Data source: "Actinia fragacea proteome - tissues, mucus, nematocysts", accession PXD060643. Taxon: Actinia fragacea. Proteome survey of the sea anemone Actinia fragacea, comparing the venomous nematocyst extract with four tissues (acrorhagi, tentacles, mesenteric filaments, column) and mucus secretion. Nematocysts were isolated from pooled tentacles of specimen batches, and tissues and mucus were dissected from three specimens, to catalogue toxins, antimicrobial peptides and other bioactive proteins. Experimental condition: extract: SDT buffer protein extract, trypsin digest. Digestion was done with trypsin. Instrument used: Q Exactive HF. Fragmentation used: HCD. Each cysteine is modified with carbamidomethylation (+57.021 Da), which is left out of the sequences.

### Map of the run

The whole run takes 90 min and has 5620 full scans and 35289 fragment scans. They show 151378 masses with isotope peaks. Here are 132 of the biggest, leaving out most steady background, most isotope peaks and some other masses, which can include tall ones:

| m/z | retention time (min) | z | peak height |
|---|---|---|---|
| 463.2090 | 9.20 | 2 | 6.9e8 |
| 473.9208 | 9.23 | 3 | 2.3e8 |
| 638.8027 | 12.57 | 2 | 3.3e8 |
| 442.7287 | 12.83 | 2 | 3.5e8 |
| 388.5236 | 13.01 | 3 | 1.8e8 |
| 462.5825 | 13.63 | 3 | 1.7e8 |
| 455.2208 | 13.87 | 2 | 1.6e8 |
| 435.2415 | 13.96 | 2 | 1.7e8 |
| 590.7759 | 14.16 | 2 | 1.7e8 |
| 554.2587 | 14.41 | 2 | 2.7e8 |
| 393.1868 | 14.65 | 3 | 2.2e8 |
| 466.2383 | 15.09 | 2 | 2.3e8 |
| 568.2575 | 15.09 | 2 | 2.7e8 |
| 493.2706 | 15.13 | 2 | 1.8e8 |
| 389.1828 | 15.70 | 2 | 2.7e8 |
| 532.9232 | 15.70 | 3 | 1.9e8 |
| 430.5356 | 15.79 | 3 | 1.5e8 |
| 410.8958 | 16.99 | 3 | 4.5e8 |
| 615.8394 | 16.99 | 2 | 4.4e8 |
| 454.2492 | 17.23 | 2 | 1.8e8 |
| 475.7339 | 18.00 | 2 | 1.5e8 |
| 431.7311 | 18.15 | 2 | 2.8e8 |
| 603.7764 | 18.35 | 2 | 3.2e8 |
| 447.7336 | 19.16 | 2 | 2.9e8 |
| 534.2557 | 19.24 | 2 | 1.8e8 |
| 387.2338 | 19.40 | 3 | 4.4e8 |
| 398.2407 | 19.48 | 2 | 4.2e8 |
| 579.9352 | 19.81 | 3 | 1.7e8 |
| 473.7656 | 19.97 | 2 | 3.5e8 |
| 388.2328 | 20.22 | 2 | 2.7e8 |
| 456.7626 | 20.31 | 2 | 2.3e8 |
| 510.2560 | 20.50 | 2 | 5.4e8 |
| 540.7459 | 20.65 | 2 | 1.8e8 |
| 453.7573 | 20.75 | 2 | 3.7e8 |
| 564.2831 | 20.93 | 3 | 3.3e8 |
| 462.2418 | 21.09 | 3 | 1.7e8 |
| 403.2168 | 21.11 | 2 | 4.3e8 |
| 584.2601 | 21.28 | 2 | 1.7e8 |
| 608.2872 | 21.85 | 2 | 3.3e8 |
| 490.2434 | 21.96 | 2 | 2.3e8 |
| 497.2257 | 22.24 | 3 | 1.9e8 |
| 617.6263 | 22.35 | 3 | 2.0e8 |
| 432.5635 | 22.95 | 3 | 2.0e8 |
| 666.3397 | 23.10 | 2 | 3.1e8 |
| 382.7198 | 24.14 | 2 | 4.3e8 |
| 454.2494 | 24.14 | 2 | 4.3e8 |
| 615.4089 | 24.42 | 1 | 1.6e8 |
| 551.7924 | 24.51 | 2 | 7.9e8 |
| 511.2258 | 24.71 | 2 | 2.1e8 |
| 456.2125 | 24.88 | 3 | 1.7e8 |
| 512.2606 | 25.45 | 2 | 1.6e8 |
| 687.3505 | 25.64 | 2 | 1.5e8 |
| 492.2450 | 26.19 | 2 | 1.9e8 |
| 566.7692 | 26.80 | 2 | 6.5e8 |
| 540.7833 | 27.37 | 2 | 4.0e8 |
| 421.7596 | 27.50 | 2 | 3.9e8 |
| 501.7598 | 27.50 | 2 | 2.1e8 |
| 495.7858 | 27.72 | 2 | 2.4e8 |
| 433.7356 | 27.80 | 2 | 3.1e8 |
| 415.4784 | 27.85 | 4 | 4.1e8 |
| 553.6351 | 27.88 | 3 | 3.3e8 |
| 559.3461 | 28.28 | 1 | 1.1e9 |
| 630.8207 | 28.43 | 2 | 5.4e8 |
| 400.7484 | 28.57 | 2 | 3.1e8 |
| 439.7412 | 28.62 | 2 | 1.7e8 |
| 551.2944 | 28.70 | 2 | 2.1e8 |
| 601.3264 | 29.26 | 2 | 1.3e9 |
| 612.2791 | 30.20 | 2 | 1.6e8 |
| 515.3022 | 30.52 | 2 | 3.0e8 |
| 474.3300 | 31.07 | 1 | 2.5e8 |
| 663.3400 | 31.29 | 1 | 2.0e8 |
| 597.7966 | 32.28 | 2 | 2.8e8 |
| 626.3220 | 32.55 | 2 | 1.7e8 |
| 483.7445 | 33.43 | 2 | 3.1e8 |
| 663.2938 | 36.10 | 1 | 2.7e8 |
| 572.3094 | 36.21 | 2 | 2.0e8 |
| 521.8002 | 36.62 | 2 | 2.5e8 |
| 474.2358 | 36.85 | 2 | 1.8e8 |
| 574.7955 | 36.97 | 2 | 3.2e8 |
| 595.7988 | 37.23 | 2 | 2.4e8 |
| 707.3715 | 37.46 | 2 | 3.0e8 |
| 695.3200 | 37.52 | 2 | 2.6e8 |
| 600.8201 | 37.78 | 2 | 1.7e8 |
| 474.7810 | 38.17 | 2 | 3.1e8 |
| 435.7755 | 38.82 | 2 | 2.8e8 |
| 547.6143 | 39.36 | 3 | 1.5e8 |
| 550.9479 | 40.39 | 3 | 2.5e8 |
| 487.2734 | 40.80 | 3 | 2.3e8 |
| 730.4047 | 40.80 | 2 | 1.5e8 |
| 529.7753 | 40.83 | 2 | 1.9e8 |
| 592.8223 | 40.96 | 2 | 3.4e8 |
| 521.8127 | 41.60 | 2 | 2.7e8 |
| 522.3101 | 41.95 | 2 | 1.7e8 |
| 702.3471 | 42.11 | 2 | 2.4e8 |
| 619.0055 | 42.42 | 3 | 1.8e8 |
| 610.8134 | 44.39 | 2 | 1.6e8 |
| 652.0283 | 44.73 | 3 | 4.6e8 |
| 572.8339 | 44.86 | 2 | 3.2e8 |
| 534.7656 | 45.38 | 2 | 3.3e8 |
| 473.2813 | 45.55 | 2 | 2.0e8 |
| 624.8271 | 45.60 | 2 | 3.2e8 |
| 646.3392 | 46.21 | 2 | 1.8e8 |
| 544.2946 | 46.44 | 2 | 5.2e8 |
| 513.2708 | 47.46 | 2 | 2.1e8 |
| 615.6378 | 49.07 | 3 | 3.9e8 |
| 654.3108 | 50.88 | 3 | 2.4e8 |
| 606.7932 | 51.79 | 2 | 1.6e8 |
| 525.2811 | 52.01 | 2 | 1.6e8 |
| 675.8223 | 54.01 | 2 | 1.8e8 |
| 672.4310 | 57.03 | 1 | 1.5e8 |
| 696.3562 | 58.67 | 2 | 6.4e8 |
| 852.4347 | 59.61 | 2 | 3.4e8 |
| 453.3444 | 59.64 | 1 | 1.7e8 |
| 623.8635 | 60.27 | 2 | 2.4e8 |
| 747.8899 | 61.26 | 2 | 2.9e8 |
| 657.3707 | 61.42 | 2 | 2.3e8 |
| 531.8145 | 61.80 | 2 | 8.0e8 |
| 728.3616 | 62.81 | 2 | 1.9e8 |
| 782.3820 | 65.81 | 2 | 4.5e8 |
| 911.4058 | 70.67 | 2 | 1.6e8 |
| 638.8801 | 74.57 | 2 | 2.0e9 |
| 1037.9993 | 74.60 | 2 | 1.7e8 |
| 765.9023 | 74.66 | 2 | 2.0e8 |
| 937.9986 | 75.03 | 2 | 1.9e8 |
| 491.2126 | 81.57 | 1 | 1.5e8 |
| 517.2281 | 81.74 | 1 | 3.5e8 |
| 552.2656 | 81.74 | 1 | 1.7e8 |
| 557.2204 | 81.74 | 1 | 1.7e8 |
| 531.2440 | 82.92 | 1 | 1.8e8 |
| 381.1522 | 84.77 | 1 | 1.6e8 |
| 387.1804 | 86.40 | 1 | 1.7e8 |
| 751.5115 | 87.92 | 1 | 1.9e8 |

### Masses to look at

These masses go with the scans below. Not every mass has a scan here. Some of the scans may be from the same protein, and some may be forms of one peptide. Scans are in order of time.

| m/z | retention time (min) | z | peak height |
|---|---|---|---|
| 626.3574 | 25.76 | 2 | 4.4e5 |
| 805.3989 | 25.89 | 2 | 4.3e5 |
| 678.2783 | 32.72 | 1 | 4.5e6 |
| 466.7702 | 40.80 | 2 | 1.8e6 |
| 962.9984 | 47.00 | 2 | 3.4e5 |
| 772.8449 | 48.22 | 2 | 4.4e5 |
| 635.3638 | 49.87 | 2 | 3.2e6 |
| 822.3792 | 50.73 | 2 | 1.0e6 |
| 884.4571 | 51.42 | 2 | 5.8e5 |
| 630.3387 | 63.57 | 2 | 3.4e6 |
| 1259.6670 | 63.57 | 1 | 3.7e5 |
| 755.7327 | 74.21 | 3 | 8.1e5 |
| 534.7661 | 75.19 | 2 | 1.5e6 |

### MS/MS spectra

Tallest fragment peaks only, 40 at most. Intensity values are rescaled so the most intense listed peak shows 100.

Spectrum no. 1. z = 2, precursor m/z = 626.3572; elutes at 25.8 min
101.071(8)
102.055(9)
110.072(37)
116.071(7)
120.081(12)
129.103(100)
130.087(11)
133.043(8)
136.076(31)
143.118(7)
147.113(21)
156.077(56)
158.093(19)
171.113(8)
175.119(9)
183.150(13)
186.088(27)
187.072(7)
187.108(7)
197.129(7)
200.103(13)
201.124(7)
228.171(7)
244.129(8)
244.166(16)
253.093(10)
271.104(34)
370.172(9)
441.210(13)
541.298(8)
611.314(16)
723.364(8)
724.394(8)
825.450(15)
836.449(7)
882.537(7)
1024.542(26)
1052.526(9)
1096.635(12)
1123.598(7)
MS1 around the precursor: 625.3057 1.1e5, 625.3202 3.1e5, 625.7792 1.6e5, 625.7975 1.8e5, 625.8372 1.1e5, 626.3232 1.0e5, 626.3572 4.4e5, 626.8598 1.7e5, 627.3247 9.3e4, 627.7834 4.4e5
Call: KVAQTIGIAVDH [secure]
Peak assignments:
ion	m/z
immonium Q	101.071
immonium H	110.072
y1+	156.077
b2+	228.171
y2-H2O+	253.093
y2+	271.104
y3+	370.172
y4+	441.210
y6+	611.314
y7+	724.394
y8+	825.450
b9+	882.537
y10+	1024.542
b11+	1096.635
y11+	1123.598

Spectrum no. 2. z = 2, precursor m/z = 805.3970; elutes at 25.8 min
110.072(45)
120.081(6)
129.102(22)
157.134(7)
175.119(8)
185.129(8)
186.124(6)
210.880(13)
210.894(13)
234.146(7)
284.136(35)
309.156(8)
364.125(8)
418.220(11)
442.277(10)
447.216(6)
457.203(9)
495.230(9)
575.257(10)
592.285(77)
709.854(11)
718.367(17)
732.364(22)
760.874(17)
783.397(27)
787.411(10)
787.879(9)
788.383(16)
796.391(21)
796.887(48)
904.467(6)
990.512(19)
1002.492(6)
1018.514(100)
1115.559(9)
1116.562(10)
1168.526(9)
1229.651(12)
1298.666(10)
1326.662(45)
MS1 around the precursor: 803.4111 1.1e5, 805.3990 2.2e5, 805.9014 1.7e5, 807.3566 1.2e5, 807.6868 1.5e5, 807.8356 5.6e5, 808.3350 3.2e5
Call: AITRPMFSNPPNHGA [secure]
Peak assignments:
ion	m/z
immonium H	110.072
immonium F	120.081
a2+	157.134
b2+	185.129
y3+	284.136
internal-NPP	309.156
b4+	442.277
y5+	495.230
y6-NH3+	575.257
y6+	592.285
b13++	732.364
b14++	760.874
p-H2O++	796.391
p-NH3++	796.887
b8+	904.467
b9+	1018.514
b10+	1115.559
b10+ iso1	1116.562
y11+	1168.526
a12+	1298.666
b12+	1326.662

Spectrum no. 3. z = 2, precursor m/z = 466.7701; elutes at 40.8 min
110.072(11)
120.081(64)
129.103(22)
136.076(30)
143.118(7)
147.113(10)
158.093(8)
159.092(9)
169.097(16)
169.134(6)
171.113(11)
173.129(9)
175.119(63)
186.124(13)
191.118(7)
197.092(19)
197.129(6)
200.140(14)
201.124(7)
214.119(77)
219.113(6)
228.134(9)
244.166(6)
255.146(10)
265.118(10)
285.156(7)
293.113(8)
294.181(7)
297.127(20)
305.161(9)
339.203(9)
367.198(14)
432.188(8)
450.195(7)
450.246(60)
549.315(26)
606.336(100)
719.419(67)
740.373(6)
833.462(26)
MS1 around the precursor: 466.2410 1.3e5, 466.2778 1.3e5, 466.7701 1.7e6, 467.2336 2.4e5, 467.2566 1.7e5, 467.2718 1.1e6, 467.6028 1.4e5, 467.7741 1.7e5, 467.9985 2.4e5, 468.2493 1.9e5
Call: VNLGVGAFR [secure]
Peak assignments:
ion	m/z
immonium F	120.081
internal-LG-CO	143.118
y1-NH3+	158.093
internal-LG	171.113
y1+	175.119
a2+	186.124
internal-AF-CO	191.118
b2-NH3+	197.092
internal-NL-CO	200.140
b2+	214.119
internal-AF	219.113
internal-NL	228.134
internal-NLG	285.156
y2-NH3+	305.161
b4-NH3+	367.198
y4+	450.246
y5+	549.315
y6+	606.336
y7+	719.419
y8+	833.462

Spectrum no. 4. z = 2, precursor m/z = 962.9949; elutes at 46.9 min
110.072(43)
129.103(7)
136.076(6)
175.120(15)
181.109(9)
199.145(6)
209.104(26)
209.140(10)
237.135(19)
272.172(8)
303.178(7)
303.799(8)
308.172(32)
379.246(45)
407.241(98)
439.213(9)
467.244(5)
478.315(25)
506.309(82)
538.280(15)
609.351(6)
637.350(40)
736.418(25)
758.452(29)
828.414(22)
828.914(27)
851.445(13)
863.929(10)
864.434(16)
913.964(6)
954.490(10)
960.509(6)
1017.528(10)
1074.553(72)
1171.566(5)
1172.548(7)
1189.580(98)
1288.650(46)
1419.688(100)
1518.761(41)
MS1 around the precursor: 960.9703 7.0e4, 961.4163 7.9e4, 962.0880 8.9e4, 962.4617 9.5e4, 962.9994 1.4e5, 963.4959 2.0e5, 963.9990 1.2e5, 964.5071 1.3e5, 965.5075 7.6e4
Call: VVAHVMVN(deam)GGSDAASLLQR [probable]
Peak assignments:
ion	m/z
immonium H	110.072
y1+	175.120
internal-AH-CO	181.109
b2+	199.145
internal-AH	209.104
internal-HV-CO	209.140
internal-HV	237.135
y2+	303.178
internal-VAH	308.172
a4+	379.246
b4+	407.241
internal-AHVM	439.213
internal-HVMV	467.244
a5+	478.315
b5+	506.309
a6+	609.351
b6+	637.350
b7+	736.418
y7+	758.452
y16++	828.414
y16++ iso1	828.914
b8+	851.445
y17++	863.929
y17++ iso1	864.434
p-NH3++	954.490
y9+	960.509
y10+	1017.528
y11+	1074.553
y12-H2O+	1171.566
y12-NH3+	1172.548
y12+	1189.580
y13+	1288.650
y14+	1419.688
y15+	1518.761

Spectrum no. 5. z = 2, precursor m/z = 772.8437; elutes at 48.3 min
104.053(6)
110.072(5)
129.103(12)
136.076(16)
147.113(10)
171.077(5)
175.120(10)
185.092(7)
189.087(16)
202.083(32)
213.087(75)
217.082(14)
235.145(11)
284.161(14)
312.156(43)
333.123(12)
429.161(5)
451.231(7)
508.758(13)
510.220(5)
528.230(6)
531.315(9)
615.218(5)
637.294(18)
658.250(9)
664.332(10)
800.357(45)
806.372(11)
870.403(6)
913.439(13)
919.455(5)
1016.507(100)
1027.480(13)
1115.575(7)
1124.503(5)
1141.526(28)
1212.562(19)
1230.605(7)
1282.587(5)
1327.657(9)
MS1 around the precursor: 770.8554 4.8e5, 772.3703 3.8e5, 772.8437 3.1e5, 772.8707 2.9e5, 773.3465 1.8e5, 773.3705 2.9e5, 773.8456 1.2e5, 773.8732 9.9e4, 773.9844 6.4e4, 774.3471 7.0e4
Call: SNMANNIYGEFER [secure]
Peak assignments:
ion	m/z
immonium M	104.053
immonium Y	136.076
y1+	175.120
b2+	202.083
b3+	333.123
y3+	451.231
b6-NH3+	615.218
y5+	637.294
y6+	800.357
y7+	913.439
y8+	1027.480
y9-NH3+	1124.503
y9+	1141.526
y10+	1212.562

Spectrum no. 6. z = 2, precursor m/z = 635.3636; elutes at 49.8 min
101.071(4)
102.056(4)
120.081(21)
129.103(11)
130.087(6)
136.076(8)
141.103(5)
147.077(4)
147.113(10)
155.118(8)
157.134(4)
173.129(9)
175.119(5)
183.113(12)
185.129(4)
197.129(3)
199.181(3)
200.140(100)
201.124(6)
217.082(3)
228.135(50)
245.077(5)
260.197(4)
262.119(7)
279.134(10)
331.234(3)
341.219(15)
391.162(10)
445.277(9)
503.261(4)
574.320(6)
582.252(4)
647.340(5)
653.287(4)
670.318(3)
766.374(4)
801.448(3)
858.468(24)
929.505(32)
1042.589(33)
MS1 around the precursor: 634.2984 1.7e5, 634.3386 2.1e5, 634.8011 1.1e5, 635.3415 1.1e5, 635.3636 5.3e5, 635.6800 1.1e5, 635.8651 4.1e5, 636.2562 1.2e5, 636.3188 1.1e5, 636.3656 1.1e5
Call: NILAGNLENAIK [secure]
Peak assignments:
ion	m/z
immonium E	102.056
y1-H2O+	129.103
y1-NH3+	130.087
y1+	147.113
internal-LA-CO	157.134
internal-LA	185.129
a2+	200.140
b2+	228.135
y2+	260.197
y3+	331.234
b3+	341.219
y4+	445.277
y5+	574.320
y7+	801.448
y8+	858.468
y9+	929.505
y10+	1042.589

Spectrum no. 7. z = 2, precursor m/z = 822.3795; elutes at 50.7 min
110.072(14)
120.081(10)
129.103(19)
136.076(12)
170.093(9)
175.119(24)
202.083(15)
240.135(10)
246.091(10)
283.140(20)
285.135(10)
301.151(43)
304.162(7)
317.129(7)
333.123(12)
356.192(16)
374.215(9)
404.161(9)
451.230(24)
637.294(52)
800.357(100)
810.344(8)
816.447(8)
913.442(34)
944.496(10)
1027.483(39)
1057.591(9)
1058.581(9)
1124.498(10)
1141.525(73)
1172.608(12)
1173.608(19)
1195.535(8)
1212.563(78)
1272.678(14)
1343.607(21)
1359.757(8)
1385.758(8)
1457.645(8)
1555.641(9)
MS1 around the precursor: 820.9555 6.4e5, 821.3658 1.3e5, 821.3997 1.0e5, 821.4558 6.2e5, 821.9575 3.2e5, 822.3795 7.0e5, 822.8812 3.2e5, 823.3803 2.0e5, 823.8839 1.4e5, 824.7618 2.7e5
Against scan 5, the neutral mass is about 99.07 Da heavier. Shared peaks include scan 5's y1+, y3+, y5+, y6+, y7+, y8+, y9+ and y10+. Moved by the same mass: that scan's b2+ to 301.151 (b3+ here).
Call: VSNMANNIYGEFER [secure]
Peak assignments:
ion	m/z
immonium F	120.081
immonium Y	136.076
y1+	175.119
internal-SN	202.083
internal-NM	246.091
b3-H2O+	283.140
b3+	301.151
y2+	304.162
internal-NMA	317.129
internal-SNM	333.123
internal-SNMA	404.161
y3+	451.230
y5+	637.294
y6+	800.357
y7+	913.442
y8+	1027.483
y9-NH3+	1124.498
y9+	1141.525
y10-NH3+	1195.535
y10+	1212.563
y11+	1343.607
y12+	1457.645

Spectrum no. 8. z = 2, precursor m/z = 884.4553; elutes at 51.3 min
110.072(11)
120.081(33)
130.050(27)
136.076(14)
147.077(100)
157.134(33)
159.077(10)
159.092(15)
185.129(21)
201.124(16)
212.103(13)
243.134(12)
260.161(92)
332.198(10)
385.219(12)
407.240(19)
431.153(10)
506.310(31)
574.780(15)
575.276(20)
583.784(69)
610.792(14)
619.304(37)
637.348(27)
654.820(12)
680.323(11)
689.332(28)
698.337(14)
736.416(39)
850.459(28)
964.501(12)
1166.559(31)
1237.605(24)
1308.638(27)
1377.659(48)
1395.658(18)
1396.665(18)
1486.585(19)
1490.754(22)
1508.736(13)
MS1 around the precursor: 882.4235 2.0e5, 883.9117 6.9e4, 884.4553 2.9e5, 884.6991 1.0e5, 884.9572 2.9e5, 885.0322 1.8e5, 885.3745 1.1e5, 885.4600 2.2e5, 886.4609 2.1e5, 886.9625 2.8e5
Compared with scan 4, the neutral mass is about 157.08 Da lighter. Recurring here: that scan's b4+, b5+, b6+ and b7+.
Call: VVAHVMVNGGSDAASLLQ [secure]
Peak assignments:
ion	m/z
immonium H	110.072
y1-NH3+	130.050
y1+	147.077
internal-AS	159.077
internal-SL	201.124
y2-NH3+	243.134
y2+	260.161
b4+	407.240
b5+	506.310
b12-H2O++	574.780
b12-NH3++	575.276
b12++	583.784
b13-NH3++	610.792
b13++	619.304
b6+	637.348
b14++	654.820
b15-H2O++	689.332
b15++	698.337
b7+	736.416
b8+	850.459
b10+	964.501
b12+	1166.559
b13+	1237.605
b14+	1308.638
b15-H2O+	1377.659
b15+	1395.658
b15+ iso1	1396.665
b16-H2O+	1490.754
b16+	1508.736

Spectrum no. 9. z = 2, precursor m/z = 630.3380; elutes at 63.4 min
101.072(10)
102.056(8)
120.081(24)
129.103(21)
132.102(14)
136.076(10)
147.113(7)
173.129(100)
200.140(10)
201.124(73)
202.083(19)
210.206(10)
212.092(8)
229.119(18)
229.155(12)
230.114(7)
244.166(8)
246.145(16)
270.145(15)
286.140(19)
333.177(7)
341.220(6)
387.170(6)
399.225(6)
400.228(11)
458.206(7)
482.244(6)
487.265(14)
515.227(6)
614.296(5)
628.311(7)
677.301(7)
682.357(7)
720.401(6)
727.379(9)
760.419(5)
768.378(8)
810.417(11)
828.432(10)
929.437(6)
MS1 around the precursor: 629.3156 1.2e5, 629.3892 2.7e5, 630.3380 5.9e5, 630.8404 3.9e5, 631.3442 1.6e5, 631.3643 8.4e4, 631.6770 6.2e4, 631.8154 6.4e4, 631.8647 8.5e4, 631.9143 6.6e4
Call: TVLGPMTQVSNI [probable]
Peak assignments:
ion	m/z
immonium Q	101.072
y1+	132.102
a2+	173.129
b2+	201.124
internal-SN	202.083
y2-NH3+	229.119
internal-TQ	230.114
y2+	246.145
y3+	333.177
internal-GPMT	387.170
internal-PMTQ	458.206
b7-H2O+	682.357
b8-H2O+	810.417
b8+	828.432
y9-NH3+	929.437

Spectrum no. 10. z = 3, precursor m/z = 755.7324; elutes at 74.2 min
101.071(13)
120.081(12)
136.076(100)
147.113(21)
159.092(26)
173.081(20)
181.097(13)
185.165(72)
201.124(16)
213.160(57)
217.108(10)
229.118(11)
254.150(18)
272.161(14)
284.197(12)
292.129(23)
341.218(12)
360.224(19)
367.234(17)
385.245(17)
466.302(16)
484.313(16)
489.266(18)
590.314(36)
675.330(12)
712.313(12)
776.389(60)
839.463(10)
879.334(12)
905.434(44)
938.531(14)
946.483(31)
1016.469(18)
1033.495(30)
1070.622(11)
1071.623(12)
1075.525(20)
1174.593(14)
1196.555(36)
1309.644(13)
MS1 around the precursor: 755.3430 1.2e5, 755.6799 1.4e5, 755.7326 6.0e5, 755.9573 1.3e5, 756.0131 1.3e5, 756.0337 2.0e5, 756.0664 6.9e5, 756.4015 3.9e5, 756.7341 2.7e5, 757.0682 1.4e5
Call: IVATVLSNSALYQ(deam)EWVENVK picked at isotope +1 [uncertain]; alternatively IVATVLSN(deam)SALYQEWVENVK picked at isotope +1 [outside chance]
Peak assignments under the best match:
ion	m/z
immonium Y	136.076
y1+	147.113
immonium W	159.092
a2+	185.165
internal-TV	201.124
b2+	213.160
internal-VE	229.118
internal-VAT-H2O	254.150
internal-VAT	272.161
b3+	284.197
y3+	360.224
b4-H2O+	367.234
b4+	385.245
b5-H2O+	466.302
b5+	484.313
y4+	489.266
b10-H2O+	938.531

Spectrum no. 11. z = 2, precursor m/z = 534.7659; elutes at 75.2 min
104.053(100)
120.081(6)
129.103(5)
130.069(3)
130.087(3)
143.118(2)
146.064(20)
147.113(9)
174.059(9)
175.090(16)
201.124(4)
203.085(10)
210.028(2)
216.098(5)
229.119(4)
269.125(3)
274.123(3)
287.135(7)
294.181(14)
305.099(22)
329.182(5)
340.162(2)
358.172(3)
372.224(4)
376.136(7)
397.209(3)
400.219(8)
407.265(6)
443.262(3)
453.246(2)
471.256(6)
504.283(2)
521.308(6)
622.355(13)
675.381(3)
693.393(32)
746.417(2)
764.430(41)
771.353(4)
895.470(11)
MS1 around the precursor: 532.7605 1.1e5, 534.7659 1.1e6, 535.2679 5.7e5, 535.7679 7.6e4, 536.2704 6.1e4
Call: (ac)-MMAATNLFK [secure]
Peak assignments:
ion	m/z
immonium M	104.053
immonium F	120.081
y1-H2O+	129.103
y1-NH3+	130.087
a1+	146.064
y1+	147.113
b1+	174.059
internal-MA-CO	175.090
internal-MA	203.085
internal-TN	216.098
internal-ATN-H2O	269.125
internal-MAA	274.123
internal-ATN	287.135
y2+	294.181
b2+	305.099
internal-TNL	329.182
internal-AATN	358.172
b3+	376.136
internal-ATNL	400.219
y3+	407.265
y4-NH3+	504.283
y4+	521.308
y5+	622.355
y6-H2O+	675.381
y6+	693.393
y7-H2O+	746.417
y7+	764.430
y8+	895.470

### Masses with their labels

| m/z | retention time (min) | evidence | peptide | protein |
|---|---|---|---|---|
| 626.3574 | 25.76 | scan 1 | KVAQTIGIAVDH | 60S ribosomal protein L13 (A0A6P8I3C7) |
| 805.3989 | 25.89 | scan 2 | AITRPMFSNPPNHGA | Aspartate aminotransferase (A0A6P8HQA5) |
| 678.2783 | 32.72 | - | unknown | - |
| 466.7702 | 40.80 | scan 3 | VNLGVGAFR | Aspartate aminotransferase (A0A6P8HQA5) |
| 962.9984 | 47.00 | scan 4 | VVAHVMVN(deam)GGSDAASLLQR | Basic proline-rich protein-like (A0A6P8IVP7) |
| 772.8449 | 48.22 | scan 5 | SNMANNIYGEFER | C-Jun-amino-terminal kinase-interacting protein 4-like (A0A6P8I4P9) |
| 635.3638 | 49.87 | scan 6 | NILAGNLENAIK | Basic proline-rich protein-like (A0A6P8IVP7) |
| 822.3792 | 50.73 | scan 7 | VSNMANNIYGEFER | C-Jun-amino-terminal kinase-interacting protein 4-like (A0A6P8I4P9) |
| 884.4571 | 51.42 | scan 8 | VVAHVMVNGGSDAASLLQ | Basic proline-rich protein-like (A0A6P8IVP7) |
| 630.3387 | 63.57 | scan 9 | TVLGPMTQVSNI | Basic proline-rich protein-like (A0A6P8IVP7) |
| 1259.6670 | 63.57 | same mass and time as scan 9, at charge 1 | TVLGPMTQVSNI | Basic proline-rich protein-like (A0A6P8IVP7) |
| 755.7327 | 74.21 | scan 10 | IVATVLSNSALYQ(deam)EWVENVK picked at isotope +1 (uncertain) | Aspartate aminotransferase (A0A6P8HQA5) |
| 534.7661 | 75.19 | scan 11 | (ac)-MMAATNLFK | Aspartate aminotransferase (A0A6P8HQA5) |

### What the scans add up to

- Scans 2, 3, 10 and 11: 4 peptides of Aspartate aminotransferase (LOC116291719, A0A6P8HQA5, Actinia tenebrosa). These scans cover residues 1-9, 35-43, 290-304 and 306-325 of its 413 residues.
- Scans 4, 6, 8 and 9: 4 peptides of Basic proline-rich protein-like (LOC116304569, A0A6P8IVP7, Actinia tenebrosa). These scans cover residues 222-245 and 262-280 of its 302 residues.
- Scans 5 and 7: 2 peptides of C-Jun-amino-terminal kinase-interacting protein 4-like (LOC116296064, A0A6P8I4P9, Actinia tenebrosa). These scans cover residues 30-43 of its 1232 residues.